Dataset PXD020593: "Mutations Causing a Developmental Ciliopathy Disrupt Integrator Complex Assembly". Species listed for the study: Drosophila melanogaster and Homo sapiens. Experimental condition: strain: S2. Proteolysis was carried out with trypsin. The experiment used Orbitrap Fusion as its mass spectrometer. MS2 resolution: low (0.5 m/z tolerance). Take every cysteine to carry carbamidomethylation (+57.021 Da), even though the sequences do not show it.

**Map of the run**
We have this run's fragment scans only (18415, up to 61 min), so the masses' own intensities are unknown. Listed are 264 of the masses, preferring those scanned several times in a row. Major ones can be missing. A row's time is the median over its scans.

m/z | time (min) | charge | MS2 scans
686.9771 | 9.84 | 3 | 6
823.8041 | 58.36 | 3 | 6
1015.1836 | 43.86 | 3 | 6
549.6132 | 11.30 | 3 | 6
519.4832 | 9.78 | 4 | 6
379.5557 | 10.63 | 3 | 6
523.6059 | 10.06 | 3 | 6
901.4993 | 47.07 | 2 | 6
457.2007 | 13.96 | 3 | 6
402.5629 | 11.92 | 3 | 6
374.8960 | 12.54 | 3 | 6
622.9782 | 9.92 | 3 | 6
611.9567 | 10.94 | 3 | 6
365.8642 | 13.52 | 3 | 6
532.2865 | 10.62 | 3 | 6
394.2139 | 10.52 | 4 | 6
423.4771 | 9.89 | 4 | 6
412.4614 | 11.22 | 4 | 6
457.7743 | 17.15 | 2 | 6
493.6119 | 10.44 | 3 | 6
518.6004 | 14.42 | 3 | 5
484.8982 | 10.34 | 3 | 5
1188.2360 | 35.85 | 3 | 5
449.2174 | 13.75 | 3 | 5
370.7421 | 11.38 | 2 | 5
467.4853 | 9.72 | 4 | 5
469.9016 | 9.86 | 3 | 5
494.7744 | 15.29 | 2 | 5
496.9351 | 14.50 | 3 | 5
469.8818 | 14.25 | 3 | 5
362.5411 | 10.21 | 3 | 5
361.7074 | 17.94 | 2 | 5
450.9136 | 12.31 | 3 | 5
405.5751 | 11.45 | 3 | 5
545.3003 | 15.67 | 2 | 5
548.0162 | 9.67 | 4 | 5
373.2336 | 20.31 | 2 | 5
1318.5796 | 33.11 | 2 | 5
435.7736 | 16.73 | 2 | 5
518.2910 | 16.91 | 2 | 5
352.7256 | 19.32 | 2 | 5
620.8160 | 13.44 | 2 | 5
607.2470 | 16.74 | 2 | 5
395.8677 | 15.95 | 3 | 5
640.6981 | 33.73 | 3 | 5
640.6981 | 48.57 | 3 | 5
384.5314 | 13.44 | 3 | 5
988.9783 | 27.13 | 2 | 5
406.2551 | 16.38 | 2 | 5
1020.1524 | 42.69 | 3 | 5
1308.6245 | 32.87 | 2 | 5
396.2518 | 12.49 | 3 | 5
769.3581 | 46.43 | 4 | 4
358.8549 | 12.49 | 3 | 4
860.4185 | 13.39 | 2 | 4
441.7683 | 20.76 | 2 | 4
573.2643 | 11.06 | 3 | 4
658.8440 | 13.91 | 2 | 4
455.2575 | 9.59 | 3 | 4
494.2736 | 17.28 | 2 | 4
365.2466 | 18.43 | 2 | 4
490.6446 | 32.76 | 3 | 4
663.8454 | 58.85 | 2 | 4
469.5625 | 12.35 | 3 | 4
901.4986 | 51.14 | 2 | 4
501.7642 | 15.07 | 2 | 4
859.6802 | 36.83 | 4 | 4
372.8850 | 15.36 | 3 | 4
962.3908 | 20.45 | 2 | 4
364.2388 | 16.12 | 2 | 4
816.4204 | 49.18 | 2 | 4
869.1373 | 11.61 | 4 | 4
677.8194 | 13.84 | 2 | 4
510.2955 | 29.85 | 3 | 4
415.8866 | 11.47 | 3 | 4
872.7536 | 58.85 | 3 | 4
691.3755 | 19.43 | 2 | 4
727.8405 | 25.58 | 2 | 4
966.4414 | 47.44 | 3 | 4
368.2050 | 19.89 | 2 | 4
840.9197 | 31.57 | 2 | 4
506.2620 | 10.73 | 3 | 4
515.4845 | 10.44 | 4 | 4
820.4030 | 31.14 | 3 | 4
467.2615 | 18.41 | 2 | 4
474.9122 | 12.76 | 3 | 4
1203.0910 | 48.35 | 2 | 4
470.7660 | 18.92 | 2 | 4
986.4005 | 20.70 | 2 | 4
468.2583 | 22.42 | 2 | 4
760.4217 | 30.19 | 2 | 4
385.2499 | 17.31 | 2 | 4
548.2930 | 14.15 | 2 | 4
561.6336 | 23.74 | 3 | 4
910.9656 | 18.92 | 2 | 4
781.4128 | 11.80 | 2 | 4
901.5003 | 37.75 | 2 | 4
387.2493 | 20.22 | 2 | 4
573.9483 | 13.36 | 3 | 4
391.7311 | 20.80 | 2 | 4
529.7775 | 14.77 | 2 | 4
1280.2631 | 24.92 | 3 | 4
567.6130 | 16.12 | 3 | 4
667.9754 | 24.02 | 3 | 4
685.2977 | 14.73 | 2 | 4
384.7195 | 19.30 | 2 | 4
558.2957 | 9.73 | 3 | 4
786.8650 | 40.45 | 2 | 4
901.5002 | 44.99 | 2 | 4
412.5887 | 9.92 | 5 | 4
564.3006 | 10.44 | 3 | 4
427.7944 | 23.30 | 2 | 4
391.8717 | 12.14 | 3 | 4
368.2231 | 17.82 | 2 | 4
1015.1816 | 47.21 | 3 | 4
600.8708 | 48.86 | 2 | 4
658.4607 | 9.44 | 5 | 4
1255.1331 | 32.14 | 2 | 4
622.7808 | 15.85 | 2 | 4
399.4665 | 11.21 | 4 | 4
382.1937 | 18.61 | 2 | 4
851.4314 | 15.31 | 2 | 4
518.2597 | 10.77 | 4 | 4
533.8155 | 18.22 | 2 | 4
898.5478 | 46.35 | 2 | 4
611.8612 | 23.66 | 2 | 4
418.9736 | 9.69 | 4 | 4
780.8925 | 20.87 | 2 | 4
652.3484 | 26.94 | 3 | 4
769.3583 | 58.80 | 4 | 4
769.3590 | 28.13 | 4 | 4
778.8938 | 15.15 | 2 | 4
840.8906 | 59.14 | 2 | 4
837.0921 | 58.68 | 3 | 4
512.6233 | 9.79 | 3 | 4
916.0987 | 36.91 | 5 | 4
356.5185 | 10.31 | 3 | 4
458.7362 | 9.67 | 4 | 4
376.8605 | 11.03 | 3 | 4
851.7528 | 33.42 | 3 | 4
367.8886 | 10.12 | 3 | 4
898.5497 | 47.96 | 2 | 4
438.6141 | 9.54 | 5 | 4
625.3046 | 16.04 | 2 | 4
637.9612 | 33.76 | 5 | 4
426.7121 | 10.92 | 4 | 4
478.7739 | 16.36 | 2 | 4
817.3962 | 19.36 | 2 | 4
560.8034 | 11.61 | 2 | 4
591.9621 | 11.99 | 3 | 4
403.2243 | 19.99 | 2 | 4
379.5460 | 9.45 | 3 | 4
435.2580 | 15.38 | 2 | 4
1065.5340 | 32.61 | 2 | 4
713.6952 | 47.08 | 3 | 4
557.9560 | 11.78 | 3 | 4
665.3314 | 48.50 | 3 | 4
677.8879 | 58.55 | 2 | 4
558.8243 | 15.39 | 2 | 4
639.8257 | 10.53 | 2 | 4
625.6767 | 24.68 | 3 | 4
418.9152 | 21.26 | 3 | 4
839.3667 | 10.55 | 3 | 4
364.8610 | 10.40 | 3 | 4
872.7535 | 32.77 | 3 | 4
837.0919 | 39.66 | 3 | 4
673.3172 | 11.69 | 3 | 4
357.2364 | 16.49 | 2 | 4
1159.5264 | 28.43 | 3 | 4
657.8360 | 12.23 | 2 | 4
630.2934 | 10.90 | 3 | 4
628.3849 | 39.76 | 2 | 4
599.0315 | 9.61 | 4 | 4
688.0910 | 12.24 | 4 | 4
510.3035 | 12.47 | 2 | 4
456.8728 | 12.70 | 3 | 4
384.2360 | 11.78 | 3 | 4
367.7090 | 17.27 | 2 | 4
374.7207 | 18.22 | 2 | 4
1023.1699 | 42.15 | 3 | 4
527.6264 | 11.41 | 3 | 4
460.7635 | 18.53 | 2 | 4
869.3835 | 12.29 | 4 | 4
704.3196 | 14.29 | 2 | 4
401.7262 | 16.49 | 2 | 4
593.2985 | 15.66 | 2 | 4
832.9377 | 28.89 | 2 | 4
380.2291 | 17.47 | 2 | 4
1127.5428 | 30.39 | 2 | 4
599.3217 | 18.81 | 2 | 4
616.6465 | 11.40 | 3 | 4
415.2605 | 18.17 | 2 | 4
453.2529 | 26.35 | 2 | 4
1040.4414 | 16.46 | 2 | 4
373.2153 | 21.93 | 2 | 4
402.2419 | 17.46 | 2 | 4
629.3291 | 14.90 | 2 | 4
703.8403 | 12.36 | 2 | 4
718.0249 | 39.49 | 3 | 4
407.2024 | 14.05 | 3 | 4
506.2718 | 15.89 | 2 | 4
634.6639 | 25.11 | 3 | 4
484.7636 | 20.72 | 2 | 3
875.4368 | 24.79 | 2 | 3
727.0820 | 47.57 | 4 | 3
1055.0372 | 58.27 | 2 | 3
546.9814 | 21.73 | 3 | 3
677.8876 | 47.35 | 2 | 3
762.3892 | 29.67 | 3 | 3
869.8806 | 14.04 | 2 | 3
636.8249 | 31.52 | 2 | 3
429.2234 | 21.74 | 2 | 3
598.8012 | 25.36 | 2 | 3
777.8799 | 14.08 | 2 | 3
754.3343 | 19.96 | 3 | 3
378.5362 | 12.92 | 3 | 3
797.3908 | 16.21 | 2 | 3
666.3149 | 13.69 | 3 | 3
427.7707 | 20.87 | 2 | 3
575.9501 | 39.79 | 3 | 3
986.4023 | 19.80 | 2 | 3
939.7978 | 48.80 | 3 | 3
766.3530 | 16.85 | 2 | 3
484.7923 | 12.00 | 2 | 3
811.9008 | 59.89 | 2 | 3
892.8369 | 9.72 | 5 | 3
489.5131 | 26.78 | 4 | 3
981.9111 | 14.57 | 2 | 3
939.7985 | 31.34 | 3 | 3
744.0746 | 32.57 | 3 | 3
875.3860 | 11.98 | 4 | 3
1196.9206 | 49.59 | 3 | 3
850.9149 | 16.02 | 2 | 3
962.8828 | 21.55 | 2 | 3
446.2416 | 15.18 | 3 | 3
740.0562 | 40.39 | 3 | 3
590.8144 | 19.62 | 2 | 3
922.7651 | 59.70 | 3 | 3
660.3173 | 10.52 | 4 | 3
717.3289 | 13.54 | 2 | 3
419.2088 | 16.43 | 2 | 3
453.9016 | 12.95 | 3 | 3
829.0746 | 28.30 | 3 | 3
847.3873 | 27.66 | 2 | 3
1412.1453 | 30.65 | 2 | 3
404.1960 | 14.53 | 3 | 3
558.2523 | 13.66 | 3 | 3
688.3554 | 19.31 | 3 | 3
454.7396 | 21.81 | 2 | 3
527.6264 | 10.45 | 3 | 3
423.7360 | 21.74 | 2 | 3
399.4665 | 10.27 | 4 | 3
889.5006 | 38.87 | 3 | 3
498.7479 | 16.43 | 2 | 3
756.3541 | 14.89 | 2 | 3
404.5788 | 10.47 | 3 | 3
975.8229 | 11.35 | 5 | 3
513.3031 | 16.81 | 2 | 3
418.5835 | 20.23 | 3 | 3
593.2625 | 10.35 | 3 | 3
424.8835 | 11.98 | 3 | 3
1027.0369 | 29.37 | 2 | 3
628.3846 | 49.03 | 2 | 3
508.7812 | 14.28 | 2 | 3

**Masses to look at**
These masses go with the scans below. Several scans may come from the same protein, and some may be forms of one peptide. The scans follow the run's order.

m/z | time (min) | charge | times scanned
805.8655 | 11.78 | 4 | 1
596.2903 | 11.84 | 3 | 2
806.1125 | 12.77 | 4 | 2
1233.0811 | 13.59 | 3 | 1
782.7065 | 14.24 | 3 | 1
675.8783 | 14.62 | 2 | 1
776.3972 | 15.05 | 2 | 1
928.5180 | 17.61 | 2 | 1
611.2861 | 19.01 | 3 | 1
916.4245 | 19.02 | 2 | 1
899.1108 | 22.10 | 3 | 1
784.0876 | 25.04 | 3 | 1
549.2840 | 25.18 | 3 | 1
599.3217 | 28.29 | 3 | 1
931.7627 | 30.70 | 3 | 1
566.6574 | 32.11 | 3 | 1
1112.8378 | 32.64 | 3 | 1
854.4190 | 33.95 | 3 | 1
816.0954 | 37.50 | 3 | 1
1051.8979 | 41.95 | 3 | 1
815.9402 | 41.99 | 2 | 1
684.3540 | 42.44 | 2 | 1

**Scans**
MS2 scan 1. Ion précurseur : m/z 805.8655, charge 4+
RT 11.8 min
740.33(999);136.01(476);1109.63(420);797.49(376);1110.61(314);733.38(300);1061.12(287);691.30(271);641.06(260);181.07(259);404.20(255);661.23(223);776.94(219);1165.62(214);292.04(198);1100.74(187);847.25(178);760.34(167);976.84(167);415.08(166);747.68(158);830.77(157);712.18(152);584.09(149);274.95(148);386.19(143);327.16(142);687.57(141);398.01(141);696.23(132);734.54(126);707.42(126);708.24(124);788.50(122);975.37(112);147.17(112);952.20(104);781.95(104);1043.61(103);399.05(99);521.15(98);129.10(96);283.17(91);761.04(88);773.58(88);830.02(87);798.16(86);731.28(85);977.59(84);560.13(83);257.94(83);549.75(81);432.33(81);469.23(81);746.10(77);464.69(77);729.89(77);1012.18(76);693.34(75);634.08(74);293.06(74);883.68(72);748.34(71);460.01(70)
What it could be:
- YQPDNAADQPPNSYGQGHPNGQHISDKER | probable
From: Eukaryotic translation initiation factor 2A (eIF2A, Q9VNX8)
Ion assignments:
| m/z | ion |
|---|---|
| 432.33 | y3 |
| 747.68 | y6 |
| 641.06 | y11^2 |
| 830.77 | y15^2 |
| 1061.12 | y19^2 |
| 1109.63 | y20^2 |
| 740.33 | y20^3 |
| 760.34 | b7 |
| 1100.74 | b10 or y20-18^2 |
| 136.01 | immonium Y |

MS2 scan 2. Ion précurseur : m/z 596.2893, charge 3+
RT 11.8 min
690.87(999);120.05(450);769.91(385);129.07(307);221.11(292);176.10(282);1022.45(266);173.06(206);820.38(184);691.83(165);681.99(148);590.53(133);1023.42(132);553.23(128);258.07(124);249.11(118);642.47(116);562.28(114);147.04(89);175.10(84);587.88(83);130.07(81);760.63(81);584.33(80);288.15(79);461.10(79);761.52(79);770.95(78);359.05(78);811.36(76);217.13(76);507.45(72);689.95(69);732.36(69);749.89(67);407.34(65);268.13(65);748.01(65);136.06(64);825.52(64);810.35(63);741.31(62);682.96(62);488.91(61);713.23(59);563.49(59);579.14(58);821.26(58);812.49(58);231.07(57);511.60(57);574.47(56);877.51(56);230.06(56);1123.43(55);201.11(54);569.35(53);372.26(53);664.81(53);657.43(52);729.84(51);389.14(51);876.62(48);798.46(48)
What it could be:
- FTGTPCTPDKEHQLR | confident
From: KAT8 regulatory NSL complex subunit 2 (dgt1, A0A0B4LHU7)
Ion assignments:
| m/z | ion |
|---|---|
| 175.10 | y1 |
| 288.15 | y2 |
| 553.23 | y4 |
| 810.35 | y6 |
| 1022.45 | y8 |
| 1123.43 | y9 |
| 562.28 | y9^2 |
| 642.47 | y10^2 |
| 690.87 | y11^2 |
| 769.91 | y13^2 |
| 820.38 | y14^2 |
| 249.11 | b2 |
| 681.99 | y11-18^2 |
| 811.36 | y14-18^2 |
| 231.07 | b2-18 |
| 389.14 | b4-18 |
| 221.11 | a2 |
| 590.53 | prec-18^3 |
| 120.05 | immonium F |
| 1023.42 | y8 13C |

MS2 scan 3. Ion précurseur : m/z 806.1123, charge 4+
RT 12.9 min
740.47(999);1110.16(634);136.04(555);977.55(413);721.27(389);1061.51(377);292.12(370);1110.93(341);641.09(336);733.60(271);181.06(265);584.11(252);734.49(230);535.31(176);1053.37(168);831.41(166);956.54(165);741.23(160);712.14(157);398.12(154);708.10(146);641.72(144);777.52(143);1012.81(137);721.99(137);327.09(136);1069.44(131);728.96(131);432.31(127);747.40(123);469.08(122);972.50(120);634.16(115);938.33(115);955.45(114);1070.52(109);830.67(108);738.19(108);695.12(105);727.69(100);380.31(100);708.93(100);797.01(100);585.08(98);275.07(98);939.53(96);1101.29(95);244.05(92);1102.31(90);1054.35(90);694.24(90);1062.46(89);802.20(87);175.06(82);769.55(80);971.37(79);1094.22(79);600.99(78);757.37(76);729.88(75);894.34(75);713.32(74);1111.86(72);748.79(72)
Relative to scan 1, the neutral mass is about 0.99 Da heavier. The peaks in common include that scan's y3, y6, y19^2 and y20^3.
What it could be:
- YQPDNAADQPPNSYGQGHPN[Deamidated]GQHISDKER | likely
- YQPDNAADQPPN[Deamidated]SYGQGHPNGQHISDKER | unlikely
Too few site-determining ions to place the modification firmly.
From: Eukaryotic translation initiation factor 2A (eIF2A, Q9VNX8)
Ion assignments (top candidate):
| m/z | ion |
|---|---|
| 175.06 | y1 |
| 432.31 | y3 |
| 634.16 | y5 |
| 747.40 | y6 |
| 1069.44 | y9 |
| 1061.51 | y19^2 |
| 708.10 | y19^3 |
| 1110.16 | y20^2 |
| 740.47 | y20^3 |
| 977.55 | y27^3 |
| 292.12 | b2 |
| 275.07 | b2-17 |
| 535.31 | y9^2 or y14^3 |
| 136.04 | immonium Y |
| 1070.52 | y9 13C |

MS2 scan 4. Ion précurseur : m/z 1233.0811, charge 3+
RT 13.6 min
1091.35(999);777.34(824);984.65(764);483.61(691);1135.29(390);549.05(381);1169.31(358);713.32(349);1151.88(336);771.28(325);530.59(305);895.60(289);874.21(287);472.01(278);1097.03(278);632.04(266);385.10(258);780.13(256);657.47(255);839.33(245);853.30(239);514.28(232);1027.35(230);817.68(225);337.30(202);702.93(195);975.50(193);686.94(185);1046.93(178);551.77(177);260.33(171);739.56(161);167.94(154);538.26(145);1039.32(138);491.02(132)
What it could be: unidentified

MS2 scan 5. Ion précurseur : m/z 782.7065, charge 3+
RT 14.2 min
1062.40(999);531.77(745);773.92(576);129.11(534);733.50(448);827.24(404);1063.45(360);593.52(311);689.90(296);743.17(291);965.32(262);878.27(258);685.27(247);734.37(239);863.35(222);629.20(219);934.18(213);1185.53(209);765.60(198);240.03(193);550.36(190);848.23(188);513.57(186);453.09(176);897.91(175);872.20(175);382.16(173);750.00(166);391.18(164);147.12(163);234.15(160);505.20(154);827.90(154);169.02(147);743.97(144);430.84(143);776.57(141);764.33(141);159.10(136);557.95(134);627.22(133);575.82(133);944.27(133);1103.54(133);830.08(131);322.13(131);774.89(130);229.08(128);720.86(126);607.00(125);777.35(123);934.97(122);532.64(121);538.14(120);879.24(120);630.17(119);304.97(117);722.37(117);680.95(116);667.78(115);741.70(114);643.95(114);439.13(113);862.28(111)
What it could be:
- ANKPESNESLDVPSTSNAAEASK | confident
From: AT18503p (CG11184, Q6NN82)
Ion assignments:
| m/z | ion |
|---|---|
| 147.12 | y1 |
| 234.15 | y2 |
| 505.20 | y5 |
| 878.27 | y9 |
| 965.32 | y10 |
| 1062.40 | y11 |
| 531.77 | y11^2 |
| 627.22 | b6 |
| 1185.53 | b11 |
| 593.52 | b11^2 |
| 129.11 | y1-18 |
| 879.24 | y9 13C |
| 1063.45 | y11 13C |

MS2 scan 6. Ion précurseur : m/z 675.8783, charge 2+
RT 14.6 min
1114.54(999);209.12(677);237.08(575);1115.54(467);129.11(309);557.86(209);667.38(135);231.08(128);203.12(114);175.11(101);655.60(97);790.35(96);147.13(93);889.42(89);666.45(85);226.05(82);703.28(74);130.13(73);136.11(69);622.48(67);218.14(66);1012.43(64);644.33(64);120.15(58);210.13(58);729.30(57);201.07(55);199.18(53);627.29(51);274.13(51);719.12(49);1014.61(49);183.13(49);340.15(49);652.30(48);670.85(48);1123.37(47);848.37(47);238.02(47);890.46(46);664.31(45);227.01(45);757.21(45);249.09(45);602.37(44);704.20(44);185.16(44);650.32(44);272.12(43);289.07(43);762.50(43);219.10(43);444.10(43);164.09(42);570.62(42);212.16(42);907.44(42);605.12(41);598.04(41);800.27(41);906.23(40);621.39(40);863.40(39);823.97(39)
What it could be:
- HVPQVSTQSVIR | confident
From: JmjC domain-containing histone demethylation protein 1 (Kdm2, Q9VHH9)
Ion assignments:
| m/z | ion |
|---|---|
| 175.11 | y1 |
| 602.37 | y5 |
| 703.28 | y6 |
| 790.35 | y7 |
| 889.42 | y8 |
| 1114.54 | y10 |
| 557.86 | y10^2 |
| 237.08 | b2 |
| 444.10 | b4-18 |
| 209.12 | a2 |
| 666.45 | prec-18^2 |
| 890.46 | y8 13C |
| 1115.54 | y10 13C |

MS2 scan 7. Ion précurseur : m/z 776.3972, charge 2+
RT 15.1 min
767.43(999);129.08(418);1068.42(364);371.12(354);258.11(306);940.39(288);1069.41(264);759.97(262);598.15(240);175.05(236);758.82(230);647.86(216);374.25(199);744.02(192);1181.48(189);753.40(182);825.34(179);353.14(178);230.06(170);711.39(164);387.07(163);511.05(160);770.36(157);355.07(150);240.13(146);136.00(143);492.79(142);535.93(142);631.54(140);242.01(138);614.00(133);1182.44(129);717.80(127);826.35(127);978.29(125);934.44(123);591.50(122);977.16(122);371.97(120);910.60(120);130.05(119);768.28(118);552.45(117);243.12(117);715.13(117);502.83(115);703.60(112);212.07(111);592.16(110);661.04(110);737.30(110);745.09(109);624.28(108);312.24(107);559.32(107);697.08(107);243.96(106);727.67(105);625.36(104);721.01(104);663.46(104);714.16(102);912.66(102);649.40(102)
What it could be:
- QELLQDNLSHAQR | confident
From: THO complex subunit 5 (thoc5, Q9W1F4)
Ion assignments:
| m/z | ion |
|---|---|
| 175.05 | y1 |
| 374.25 | y3 |
| 511.05 | y4 |
| 598.15 | y5 |
| 711.39 | y6 |
| 825.34 | y7 |
| 940.39 | y8 |
| 1068.42 | y9 |
| 1181.48 | y10 |
| 591.50 | y10^2 |
| 647.86 | y11^2 |
| 258.11 | b2 |
| 371.12 | b3 |
| 240.13 | b2-18 |
| 353.14 | b3-18 |
| 230.06 | a2 |
| 767.43 | prec-18^2 |
| 371.97 | b3 13C |
| 1069.41 | y9 13C |
| 1182.44 | y10 13C |

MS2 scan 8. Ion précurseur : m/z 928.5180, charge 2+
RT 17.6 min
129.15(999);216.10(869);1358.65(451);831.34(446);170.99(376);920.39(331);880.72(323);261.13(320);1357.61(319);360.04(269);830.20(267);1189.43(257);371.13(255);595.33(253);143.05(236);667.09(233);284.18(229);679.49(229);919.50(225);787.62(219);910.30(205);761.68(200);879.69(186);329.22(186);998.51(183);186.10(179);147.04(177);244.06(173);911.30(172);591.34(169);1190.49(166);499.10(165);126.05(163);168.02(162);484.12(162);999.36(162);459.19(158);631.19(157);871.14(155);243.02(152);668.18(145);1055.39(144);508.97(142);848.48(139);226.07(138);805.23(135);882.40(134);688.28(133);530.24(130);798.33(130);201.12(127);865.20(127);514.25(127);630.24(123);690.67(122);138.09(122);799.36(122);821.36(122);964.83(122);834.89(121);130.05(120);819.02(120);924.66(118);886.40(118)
What it could be:
- AVISKPAPQFEGTAVVNK | confident
From: thioredoxin-dependent peroxiredoxin (Prx4, Q9V3Q4)
Ion assignments:
| m/z | ion |
|---|---|
| 147.04 | y1 |
| 261.13 | y2 |
| 360.04 | y3 |
| 459.19 | y4 |
| 530.24 | y5 |
| 631.19 | y6 |
| 688.28 | y7 |
| 1189.43 | y11 |
| 595.33 | y11^2 |
| 1357.61 | y13 |
| 679.49 | y13^2 |
| 170.99 | b2 |
| 284.18 | b3 |
| 371.13 | b4 |
| 499.10 | b5 |
| 667.09 | b7 |
| 129.15 | y1-18 |
| 243.02 | y2-18 |
| 244.06 | y2-17 |
| 143.05 | a2 |
| 919.50 | prec-18^2 |
| 920.39 | prec-17^2 |
| 1190.49 | y11 13C |

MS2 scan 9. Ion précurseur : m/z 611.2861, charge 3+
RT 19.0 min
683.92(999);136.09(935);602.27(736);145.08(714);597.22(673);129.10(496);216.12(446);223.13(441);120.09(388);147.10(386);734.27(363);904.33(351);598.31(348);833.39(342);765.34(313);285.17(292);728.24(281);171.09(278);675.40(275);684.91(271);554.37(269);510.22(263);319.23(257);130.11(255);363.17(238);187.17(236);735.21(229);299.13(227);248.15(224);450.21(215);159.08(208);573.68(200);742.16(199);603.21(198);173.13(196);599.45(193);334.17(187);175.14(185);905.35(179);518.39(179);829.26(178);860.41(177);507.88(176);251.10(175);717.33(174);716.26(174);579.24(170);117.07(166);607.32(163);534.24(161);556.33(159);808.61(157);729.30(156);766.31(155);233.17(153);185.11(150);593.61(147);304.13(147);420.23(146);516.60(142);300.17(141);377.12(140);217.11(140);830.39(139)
What it could be:
- SGASYYGNQAVHFMATK | confident
From: Eukaryotic translation initiation factor 2A (eIF2A, Q9VNX8)
Ion assignments:
| m/z | ion |
|---|---|
| 147.10 | y1 |
| 248.15 | y2 |
| 319.23 | y3 |
| 450.21 | y4 |
| 597.22 | y5 |
| 734.27 | y6 |
| 833.39 | y7 |
| 904.33 | y8 |
| 516.60 | y9^2 |
| 573.68 | y10^2 |
| 602.27 | y11^2 |
| 683.92 | y12^2 |
| 765.34 | y13^2 |
| 145.08 | b2 |
| 216.12 | b3 |
| 129.10 | y1-18 |
| 579.24 | y5-18 |
| 717.33 | y6-17 |
| 285.17 | b4-18 |
| 117.07 | a2 |
| 120.09 | immonium F |
| 136.09 | immonium Y |
| 598.31 | y5 13C |
| 905.35 | y8 13C |

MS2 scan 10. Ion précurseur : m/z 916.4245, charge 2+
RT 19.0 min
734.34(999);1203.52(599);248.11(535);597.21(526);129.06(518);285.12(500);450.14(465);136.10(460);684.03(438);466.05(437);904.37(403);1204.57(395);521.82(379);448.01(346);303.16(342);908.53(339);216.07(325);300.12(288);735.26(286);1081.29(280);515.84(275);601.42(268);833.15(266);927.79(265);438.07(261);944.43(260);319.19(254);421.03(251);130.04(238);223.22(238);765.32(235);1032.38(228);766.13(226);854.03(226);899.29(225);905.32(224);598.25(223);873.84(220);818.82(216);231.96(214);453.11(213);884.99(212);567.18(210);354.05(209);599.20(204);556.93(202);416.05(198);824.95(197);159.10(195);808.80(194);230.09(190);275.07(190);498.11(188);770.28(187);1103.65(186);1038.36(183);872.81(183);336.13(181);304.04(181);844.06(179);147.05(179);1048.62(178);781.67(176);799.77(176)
Same neutral mass as scan 9, in a different charge state and at about the same time. Shared peaks include scan 9's y2, y3, y4, y5, y6, y8, y12^2 and y13^2.
What it could be:
- SGASYYGNQAVHFMATK | confident
From: Eukaryotic translation initiation factor 2A (eIF2A, Q9VNX8)
Ion assignments:
| m/z | ion |
|---|---|
| 147.05 | y1 |
| 248.11 | y2 |
| 319.19 | y3 |
| 450.14 | y4 |
| 597.21 | y5 |
| 734.34 | y6 |
| 904.37 | y8 |
| 1032.38 | y9 |
| 1203.52 | y11 |
| 684.03 | y12^2 |
| 765.32 | y13^2 |
| 808.80 | y14^2 |
| 872.81 | y16^2 |
| 216.07 | b3 |
| 303.16 | b4 |
| 466.05 | b5 |
| 129.06 | y1-18 |
| 230.09 | y2-18 |
| 285.12 | b4-18 |
| 448.01 | b5-18 |
| 1081.29 | b11-17 |
| 275.07 | a4 |
| 438.07 | a5 |
| 136.10 | immonium Y |
| 598.25 | y5 13C |
| 735.26 | y6 13C |
| 905.32 | y8 13C |
| 1204.57 | y11 13C |

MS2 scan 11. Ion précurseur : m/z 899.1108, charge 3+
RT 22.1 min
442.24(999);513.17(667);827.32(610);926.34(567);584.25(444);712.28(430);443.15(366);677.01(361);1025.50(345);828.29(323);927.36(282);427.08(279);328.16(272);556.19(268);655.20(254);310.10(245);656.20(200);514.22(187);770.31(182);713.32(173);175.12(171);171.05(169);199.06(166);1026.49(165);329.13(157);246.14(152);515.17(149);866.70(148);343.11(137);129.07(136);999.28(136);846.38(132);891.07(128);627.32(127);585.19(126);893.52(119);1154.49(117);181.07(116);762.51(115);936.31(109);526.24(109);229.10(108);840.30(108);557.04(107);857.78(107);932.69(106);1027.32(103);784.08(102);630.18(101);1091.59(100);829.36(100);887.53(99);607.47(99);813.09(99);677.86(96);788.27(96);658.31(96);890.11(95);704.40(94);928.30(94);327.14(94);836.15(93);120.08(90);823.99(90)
What it could be:
- KDVNVVN[Deamidated]GGDADSAPTEVVDQAAPVAR | probable
From: Eukaryotic translation initiation factor 2A (eIF2A, Q9VNX8)
Ion assignments:
| m/z | ion |
|---|---|
| 175.12 | y1 |
| 246.14 | y2 |
| 442.24 | y4 |
| 513.17 | y5 |
| 584.25 | y6 |
| 712.28 | y7 |
| 926.34 | y9 |
| 1025.50 | y10 |
| 1154.49 | y11 |
| 677.01 | y13^2 |
| 343.11 | b3 |
| 556.19 | b5 |
| 655.20 | b6 |
| 770.31 | b7 |
| 999.28 | b10 |
| 327.14 | y3-18 |
| 627.32 | a6 |
| 229.10 | b4^2 or y2-17 |
| 328.16 | b6^2 or y3-17 |
| 827.32 | y8 or b8 |
| 443.15 | y4 13C |
| 514.22 | y5 13C |
| 557.04 | b5 13C |
| 585.19 | y6 13C |
| 713.32 | y7 13C |
| 927.36 | y9 13C |
| 1026.49 | y10 13C |

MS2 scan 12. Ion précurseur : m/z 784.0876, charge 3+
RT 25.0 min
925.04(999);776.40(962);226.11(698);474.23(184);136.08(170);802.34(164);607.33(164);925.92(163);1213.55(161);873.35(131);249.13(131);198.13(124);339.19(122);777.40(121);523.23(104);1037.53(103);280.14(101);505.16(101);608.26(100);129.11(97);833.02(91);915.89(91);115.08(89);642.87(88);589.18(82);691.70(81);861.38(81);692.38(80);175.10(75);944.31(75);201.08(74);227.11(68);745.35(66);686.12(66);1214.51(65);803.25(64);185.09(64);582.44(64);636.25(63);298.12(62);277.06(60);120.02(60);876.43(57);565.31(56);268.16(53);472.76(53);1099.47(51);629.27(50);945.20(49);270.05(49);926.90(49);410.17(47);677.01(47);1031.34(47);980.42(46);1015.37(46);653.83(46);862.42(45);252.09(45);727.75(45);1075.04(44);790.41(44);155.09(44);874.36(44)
What it could be:
- YLPQPSIPGLAPTAAAGGVN[Deamidated]GNKR | confident
From: Eukaryotic translation initiation factor 2A (eIF2A, Q9VNX8)
Ion assignments:
| m/z | ion |
|---|---|
| 175.10 | y1 |
| 474.23 | y4 |
| 589.18 | y5 |
| 745.35 | y7 |
| 802.34 | y8 |
| 873.35 | y9 |
| 944.31 | y10 |
| 472.76 | y10^2 |
| 1213.55 | y13 |
| 607.33 | y13^2 |
| 642.87 | y14^2 |
| 727.75 | y16^2 |
| 776.40 | y17^2 |
| 833.02 | y18^2 |
| 876.43 | y19^2 |
| 925.04 | y20^2 |
| 1037.53 | y22^2 |
| 277.06 | b2 |
| 1099.47 | y12-17 |
| 915.89 | y20-18^2 |
| 249.13 | a2 |
| 136.08 | immonium Y |
| 803.25 | y8 13C |
| 874.36 | y9 13C |
| 945.20 | y10 13C |
| 1214.51 | y13 13C |

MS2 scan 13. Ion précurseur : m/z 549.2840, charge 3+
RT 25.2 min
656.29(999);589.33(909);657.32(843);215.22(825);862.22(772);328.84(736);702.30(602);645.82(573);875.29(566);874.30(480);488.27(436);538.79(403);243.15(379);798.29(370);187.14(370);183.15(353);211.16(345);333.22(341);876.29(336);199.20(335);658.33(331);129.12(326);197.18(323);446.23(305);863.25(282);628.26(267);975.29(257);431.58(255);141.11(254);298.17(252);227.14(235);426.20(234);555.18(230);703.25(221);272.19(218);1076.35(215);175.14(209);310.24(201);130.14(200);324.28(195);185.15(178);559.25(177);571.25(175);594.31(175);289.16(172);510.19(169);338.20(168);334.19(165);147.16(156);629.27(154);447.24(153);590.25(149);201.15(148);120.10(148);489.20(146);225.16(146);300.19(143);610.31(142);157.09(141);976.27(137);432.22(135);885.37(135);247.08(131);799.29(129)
What it could be:
- ELILTTLCFEHNR | confident
From: KAT8 regulatory NSL complex subunit 2 (dgt1, A0A0B4LHU7)
Ion assignments:
| m/z | ion |
|---|---|
| 175.14 | y1 |
| 289.16 | y2 |
| 426.20 | y3 |
| 555.18 | y4 |
| 702.30 | y5 |
| 862.22 | y6 |
| 431.58 | y6^2 |
| 975.29 | y7 |
| 488.27 | y7^2 |
| 1076.35 | y8 |
| 538.79 | y8^2 |
| 589.33 | y9^2 |
| 645.82 | y10^2 |
| 243.15 | b2 |
| 157.09 | y1-18 |
| 272.19 | y2-17 |
| 225.16 | b2-18 |
| 338.20 | b3-18 |
| 215.22 | a2 |
| 120.10 | immonium F |
| 703.25 | y5 13C |
| 863.25 | y6 13C |
| 976.27 | y7 13C |

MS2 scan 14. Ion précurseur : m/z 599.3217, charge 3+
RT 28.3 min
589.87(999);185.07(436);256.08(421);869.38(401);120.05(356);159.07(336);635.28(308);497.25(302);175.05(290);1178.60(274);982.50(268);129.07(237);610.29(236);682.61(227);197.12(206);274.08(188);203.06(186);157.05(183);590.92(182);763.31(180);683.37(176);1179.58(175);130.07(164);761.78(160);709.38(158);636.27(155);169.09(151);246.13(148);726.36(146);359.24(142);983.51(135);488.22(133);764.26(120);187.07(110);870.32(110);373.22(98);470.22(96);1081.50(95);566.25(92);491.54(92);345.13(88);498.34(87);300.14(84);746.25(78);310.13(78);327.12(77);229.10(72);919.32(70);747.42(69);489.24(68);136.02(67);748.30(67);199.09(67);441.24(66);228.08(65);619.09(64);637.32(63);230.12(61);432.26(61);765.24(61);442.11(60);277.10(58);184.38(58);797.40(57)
What it could be:
- DSAASWPVICVLPRPK | confident
From: Eukaryotic translation initiation factor 2A (eIF2A, Q9VNX8)
Ion assignments:
| m/z | ion |
|---|---|
| 497.25 | y4 |
| 610.29 | y5 |
| 709.38 | y6 |
| 869.38 | y7 |
| 982.50 | y8 |
| 491.54 | y8^2 |
| 1081.50 | y9 |
| 1178.60 | y10 |
| 589.87 | y10^2 |
| 726.36 | y12^2 |
| 761.78 | y13^2 |
| 797.40 | y14^2 |
| 203.06 | b2 |
| 274.08 | b3 |
| 345.13 | b4 |
| 432.26 | b5 |
| 129.07 | y1-18 |
| 185.07 | b2-18 |
| 256.08 | b3-18 |
| 327.12 | b4-18 |
| 175.05 | a2 |
| 246.13 | a3 |
| 159.07 | immonium W |
| 498.34 | y4 13C |
| 870.32 | y7 13C |
| 983.51 | y8 13C |
| 1179.58 | y10 13C |

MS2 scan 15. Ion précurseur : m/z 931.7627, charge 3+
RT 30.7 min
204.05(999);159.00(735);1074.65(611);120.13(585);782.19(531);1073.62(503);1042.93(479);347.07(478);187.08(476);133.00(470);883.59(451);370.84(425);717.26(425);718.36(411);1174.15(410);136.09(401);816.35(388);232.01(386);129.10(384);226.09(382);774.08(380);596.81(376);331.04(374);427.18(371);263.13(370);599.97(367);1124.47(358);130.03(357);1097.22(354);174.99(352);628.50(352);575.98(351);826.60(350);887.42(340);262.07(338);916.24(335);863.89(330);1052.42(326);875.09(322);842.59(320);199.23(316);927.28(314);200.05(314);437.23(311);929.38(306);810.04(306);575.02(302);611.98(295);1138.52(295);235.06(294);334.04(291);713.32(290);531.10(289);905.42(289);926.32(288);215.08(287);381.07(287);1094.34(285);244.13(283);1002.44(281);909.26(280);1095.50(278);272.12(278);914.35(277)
What it could be:
- CADTTVFEWHPNGEWFVTATTAPR | probable
From: Eukaryotic translation initiation factor 2A (eIF2A, Q9VNX8)
Ion assignments:
| m/z | ion |
|---|---|
| 174.99 | y1 |
| 272.12 | y2 |
| 717.26 | y7 |
| 816.35 | y8 |
| 774.08 | y14^2 |
| 842.59 | y15^2 |
| 1073.62 | y18^2 |
| 232.01 | b2 |
| 347.07 | b3 |
| 916.24 | b15^2 |
| 531.10 | b5-18 |
| 133.00 | a1 |
| 204.05 | a2 |
| 120.13 | immonium F |
| 159.00 | immonium W |

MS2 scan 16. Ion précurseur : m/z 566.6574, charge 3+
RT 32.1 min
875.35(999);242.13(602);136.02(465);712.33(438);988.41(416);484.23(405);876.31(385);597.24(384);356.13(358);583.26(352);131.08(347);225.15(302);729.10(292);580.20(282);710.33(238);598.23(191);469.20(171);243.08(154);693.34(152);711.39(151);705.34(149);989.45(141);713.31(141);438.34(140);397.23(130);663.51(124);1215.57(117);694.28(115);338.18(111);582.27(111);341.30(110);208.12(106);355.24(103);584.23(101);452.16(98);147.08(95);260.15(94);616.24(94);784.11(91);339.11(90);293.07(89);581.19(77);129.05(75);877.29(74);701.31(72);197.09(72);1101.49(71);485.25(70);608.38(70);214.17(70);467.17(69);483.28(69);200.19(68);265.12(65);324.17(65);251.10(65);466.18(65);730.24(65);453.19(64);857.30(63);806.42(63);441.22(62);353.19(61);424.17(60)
What it could be:
- LQLQNLLYEVSHLK | confident
From: THO complex subunit 5 (thoc5, Q9W1F4)
Ion assignments:
| m/z | ion |
|---|---|
| 147.08 | y1 |
| 260.15 | y2 |
| 397.23 | y3 |
| 484.23 | y4 |
| 583.26 | y5 |
| 712.33 | y6 |
| 875.35 | y7 |
| 438.34 | y7^2 |
| 988.41 | y8 |
| 1101.49 | y9 |
| 1215.57 | y10 |
| 608.38 | y10^2 |
| 729.10 | y12^2 |
| 355.24 | b3 |
| 483.28 | b4 |
| 597.24 | b5 |
| 710.33 | b6 |
| 129.05 | y1-18 |
| 467.17 | y4-17 |
| 857.30 | y7-18 |
| 663.51 | y11-18^2 |
| 338.18 | b3-17 |
| 580.20 | b5-17 |
| 693.34 | b6-17 |
| 806.42 | b7-17 |
| 214.17 | a2 |
| 242.13 | b2 or y2-18 |
| 136.02 | immonium Y |
| 485.25 | y4 13C |
| 581.19 | b5-17 13C |
| 584.23 | y5 13C |
| 598.23 | b5 13C |
| 713.31 | y6 13C |
| 876.31 | y7 13C |
| 989.45 | y8 13C |

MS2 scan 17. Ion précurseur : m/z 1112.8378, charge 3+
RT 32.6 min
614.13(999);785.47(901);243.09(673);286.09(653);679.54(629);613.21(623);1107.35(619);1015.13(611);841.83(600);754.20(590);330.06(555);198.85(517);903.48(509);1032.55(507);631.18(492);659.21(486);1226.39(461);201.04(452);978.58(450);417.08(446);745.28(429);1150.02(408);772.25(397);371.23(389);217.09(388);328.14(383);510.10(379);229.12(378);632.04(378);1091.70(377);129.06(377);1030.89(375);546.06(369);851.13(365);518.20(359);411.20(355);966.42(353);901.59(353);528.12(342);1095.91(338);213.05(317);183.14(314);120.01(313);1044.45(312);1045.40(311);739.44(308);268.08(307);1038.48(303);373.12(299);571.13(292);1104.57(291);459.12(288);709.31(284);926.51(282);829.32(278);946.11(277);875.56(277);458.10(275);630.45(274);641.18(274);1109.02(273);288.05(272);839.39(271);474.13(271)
What it could be:
- DTSLELLSEAEYSSELPDMPNDAEELSSHK | probable
From: THO complex subunit 5 (thoc5, Q9W1F4)
Ion assignments:
| m/z | ion |
|---|---|
| 371.23 | y3 |
| 458.10 | y4 |
| 571.13 | y5 |
| 829.32 | y7 |
| 1015.13 | y9 |
| 1226.39 | y11 |
| 841.83 | y15^2 |
| 217.09 | b2 |
| 417.08 | b4 |
| 546.06 | b5 |
| 659.21 | b6 |
| 772.25 | b7 |
| 1104.57 | b20^2 |
| 129.06 | y1-18 |
| 641.18 | b6-18 |
| 875.56 | b16-18^2 |

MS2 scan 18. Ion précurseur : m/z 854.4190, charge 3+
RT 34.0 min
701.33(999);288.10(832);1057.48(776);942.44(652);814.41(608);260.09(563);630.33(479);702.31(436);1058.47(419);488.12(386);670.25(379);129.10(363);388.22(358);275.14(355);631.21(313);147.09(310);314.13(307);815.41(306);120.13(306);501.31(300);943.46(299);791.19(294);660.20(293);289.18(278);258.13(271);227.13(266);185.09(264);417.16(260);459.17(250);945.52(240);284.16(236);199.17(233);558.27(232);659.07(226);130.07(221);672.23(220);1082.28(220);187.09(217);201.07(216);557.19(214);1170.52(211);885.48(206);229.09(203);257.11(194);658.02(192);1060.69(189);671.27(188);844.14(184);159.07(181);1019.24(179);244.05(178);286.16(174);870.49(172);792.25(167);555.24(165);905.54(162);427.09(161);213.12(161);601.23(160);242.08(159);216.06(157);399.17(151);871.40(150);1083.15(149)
What it could be:
- TWEAIKDDEDGMLDGAIAEIIQK | confident
From: General transcription factor IIH subunit (Ssl1, Q9VNP8)
Ion assignments:
| m/z | ion |
|---|---|
| 147.09 | y1 |
| 275.14 | y2 |
| 388.22 | y3 |
| 501.31 | y4 |
| 630.33 | y5 |
| 701.33 | y6 |
| 814.41 | y7 |
| 885.48 | y8 |
| 942.44 | y9 |
| 1057.48 | y10 |
| 1170.52 | y11 |
| 288.10 | b2 |
| 417.16 | b3 |
| 488.12 | b4 |
| 601.23 | b5 |
| 129.10 | y1-18 |
| 257.11 | y2-18 |
| 258.13 | y2-17 |
| 260.09 | a2 |
| 159.07 | immonium W |
| 702.31 | y6 13C |
| 815.41 | y7 13C |
| 943.46 | y9 13C |
| 1058.47 | y10 13C |

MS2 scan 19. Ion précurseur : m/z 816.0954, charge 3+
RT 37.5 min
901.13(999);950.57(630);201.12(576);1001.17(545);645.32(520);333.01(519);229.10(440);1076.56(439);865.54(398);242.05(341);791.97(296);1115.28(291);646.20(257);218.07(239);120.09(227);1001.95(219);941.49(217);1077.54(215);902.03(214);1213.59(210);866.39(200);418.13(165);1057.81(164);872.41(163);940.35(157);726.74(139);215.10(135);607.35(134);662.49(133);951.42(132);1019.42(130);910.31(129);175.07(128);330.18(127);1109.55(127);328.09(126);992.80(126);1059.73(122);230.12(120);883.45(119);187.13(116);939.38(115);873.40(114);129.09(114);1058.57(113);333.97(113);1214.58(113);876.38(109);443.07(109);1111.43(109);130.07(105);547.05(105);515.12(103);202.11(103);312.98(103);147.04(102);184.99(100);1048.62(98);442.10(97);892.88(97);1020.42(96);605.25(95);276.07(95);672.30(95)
What it could be:
- GCDLTVAFLQQHGFNIPLLFR | confident
From: JmjC domain-containing histone demethylation protein 1 (Kdm2, Q9VHH9)
Ion assignments:
| m/z | ion |
|---|---|
| 175.07 | y1 |
| 645.32 | y5 |
| 872.41 | y7 |
| 1019.42 | y8 |
| 1076.56 | y9 |
| 1213.59 | y10 |
| 607.35 | y10^2 |
| 791.97 | y13^2 |
| 865.54 | y14^2 |
| 901.13 | y15^2 |
| 950.57 | y16^2 |
| 1001.17 | y17^2 |
| 1057.81 | y18^2 |
| 1115.28 | y19^2 |
| 333.01 | b3 |
| 547.05 | b5 |
| 1048.62 | y18-18^2 |
| 218.07 | b2 or y3^2 |
| 418.13 | y3-17 or a4 |
| 120.09 | immonium F |
| 873.40 | y7 13C |
| 1020.42 | y8 13C |
| 1077.54 | y9 13C |
| 1214.58 | y10 13C |

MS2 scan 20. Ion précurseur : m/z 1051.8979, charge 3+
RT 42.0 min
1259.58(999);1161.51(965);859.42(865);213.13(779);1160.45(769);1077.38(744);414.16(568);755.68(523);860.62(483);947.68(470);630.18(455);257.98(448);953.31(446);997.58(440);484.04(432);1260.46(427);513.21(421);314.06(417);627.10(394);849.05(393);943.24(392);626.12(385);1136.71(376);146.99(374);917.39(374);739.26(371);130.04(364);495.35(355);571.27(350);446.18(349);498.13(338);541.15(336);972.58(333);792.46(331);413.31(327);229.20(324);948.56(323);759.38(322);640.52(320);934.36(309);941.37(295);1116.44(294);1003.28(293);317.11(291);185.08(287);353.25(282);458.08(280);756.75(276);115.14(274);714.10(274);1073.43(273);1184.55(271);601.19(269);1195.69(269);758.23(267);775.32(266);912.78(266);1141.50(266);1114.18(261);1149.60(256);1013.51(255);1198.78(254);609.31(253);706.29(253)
What it could be:
- VLVTGAAGTQDQLANAAQNAVSTITQLAEAVK | probable
From: Rhea, isoform B (rhea, Q9VSL8)
Ion assignments:
| m/z | ion |
|---|---|
| 146.99 | y1 |
| 317.11 | y3 |
| 446.18 | y4 |
| 630.18 | y6 |
| 758.23 | y7 |
| 859.42 | y8 |
| 972.58 | y9 |
| 1073.43 | y10 |
| 1160.45 | y11 |
| 1259.58 | y12 |
| 213.13 | b2 |
| 413.31 | b4 |
| 541.15 | b6 |
| 1013.51 | b11 |
| 1141.50 | b12 |
| 755.68 | b16^2 |
| 912.78 | b19^2 |
| 947.68 | b20^2 |
| 997.58 | b21^2 |
| 1198.78 | b25^2 |
| 941.37 | y19-18^2 |
| 185.08 | a2 |
| 1260.46 | y12 13C |

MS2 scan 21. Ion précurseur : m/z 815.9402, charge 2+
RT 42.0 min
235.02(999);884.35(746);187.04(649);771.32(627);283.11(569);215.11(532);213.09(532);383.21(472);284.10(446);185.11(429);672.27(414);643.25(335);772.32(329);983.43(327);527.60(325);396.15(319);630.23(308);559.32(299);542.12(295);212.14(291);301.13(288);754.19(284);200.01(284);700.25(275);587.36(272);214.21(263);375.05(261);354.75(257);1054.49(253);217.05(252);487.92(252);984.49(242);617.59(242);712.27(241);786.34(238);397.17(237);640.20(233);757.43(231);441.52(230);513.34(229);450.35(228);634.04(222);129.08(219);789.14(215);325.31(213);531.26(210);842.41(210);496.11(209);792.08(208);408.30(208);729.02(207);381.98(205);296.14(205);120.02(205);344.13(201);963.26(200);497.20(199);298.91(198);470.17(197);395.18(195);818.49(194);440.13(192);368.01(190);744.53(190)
What it could be:
- VLMDQLALVAQTLTD | confident
From: Tyrosine-protein kinase Btk (Btk, P08630)
Ion assignments:
| m/z | ion |
|---|---|
| 235.02 | y2 |
| 213.09 | b2 |
| 344.13 | b3 |
| 587.36 | b5 |
| 700.25 | b6 |
| 771.32 | b7 |
| 884.35 | b8 |
| 983.43 | b9 |
| 1054.49 | b10 |
| 217.05 | y2-18 |
| 630.23 | y6-18 |
| 842.41 | y8-18 |
| 185.11 | a2 |
| 672.27 | a6 |
| 772.32 | b7 13C |
| 984.49 | b9 13C |

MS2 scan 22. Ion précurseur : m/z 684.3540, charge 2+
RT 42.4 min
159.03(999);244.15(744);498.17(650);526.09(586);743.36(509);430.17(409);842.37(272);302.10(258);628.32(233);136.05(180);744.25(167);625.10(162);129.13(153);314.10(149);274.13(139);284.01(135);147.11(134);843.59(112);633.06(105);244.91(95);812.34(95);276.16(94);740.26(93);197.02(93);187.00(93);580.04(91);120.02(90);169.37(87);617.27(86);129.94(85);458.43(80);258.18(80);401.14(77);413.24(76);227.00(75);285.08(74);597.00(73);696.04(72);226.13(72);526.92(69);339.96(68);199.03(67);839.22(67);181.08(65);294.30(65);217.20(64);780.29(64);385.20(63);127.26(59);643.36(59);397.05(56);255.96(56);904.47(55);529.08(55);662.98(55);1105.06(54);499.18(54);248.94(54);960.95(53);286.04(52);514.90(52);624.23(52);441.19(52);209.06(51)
What it could be:
- [Gln->pyro-Glu]-QIDWVDVVWPK | confident
From: JmjC domain-containing histone demethylation protein 1 (Kdm2, Q9VHH9)
Ion assignments:
| m/z | ion |
|---|---|
| 147.11 | y1 |
| 244.15 | y2 |
| 430.17 | y3 |
| 628.32 | y5 |
| 743.36 | y6 |
| 842.37 | y7 |
| 514.90 | y8^2 |
| 339.96 | b3 |
| 526.09 | b4 |
| 625.10 | b5 |
| 740.26 | b6 |
| 839.22 | b7 |
| 129.13 | y1-18 |
| 226.13 | y2-18 |
| 227.00 | y2-17 |
| 197.02 | a2 |
| 498.17 | a4 |
| 159.03 | immonium W |
| 526.92 | b4 13C |
| 744.25 | y6 13C |

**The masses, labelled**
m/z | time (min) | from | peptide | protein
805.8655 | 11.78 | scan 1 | YQPDNAADQPPNSYGQGHPNGQHISDKER | eIF2A
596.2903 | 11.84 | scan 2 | FTGTPCTPDKEHQLR | dgt1
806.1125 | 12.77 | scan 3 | YQPDNAADQPPNSYGQGHPN[Deamidated]GQHISDKER (site uncertain) | eIF2A
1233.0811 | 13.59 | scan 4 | unknown | -
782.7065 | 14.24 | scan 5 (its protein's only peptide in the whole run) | ANKPESNESLDVPSTSNAAEASK | AT18503p (Q6NN82) (rests on one peptide)
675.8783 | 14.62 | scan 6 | HVPQVSTQSVIR | Kdm2
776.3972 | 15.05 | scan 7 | QELLQDNLSHAQR | thoc5
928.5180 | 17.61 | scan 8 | AVISKPAPQFEGTAVVNK | Prx4
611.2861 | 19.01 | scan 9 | SGASYYGNQAVHFMATK | eIF2A
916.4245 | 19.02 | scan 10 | SGASYYGNQAVHFMATK | eIF2A
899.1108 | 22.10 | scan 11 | KDVNVVN[Deamidated]GGDADSAPTEVVDQAAPVAR | eIF2A
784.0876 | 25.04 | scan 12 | YLPQPSIPGLAPTAAAGGVN[Deamidated]GNKR | eIF2A
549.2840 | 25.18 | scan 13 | ELILTTLCFEHNR | dgt1
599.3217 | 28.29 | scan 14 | DSAASWPVICVLPRPK | eIF2A
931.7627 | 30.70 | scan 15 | CADTTVFEWHPNGEWFVTATTAPR | eIF2A
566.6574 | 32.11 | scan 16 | LQLQNLLYEVSHLK | thoc5
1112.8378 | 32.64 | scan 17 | DTSLELLSEAEYSSELPDMPNDAEELSSHK | thoc5
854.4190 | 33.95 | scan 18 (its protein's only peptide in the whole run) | TWEAIKDDEDGMLDGAIAEIIQK | Ssl1 (rests on one peptide)
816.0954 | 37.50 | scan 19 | GCDLTVAFLQQHGFNIPLLFR | Kdm2
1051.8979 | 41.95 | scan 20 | VLVTGAAGTQDQLANAAQNAVSTITQLAEAVK | rhea
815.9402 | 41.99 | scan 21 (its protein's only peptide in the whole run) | VLMDQLALVAQTLTD | Btk (rests on one peptide)
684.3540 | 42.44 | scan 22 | [Gln->pyro-Glu]-QIDWVDVVWPK | Kdm2

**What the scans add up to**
- Scans 1, 3, 9, 10, 11, 12, 14 and 15: 6 peptides of Eukaryotic translation initiation factor 2A (eIF2A, Q9VNX8). These scans cover residues 74-89, 262-278, 373-396, 479-502, 513-539 and 560-588 of its 638 residues.
- Scans 2 and 13: 2 peptides of KAT8 regulatory NSL complex subunit 2 (dgt1, A0A0B4LHU7). These scans cover residues 15-29 and 97-109 of its 589 residues.
- Scans 6, 19 and 22: 3 peptides of JmjC domain-containing histone demethylation protein 1 (Kdm2, Q9VHH9). These scans cover residues 92-112, 197-207 and 1300-1311 of its 1345 residues.
- Scans 7, 16 and 17: 3 peptides of THO complex subunit 5 (thoc5, Q9W1F4). These scans cover residues 73-86, 99-128 and 156-168 of its 616 residues.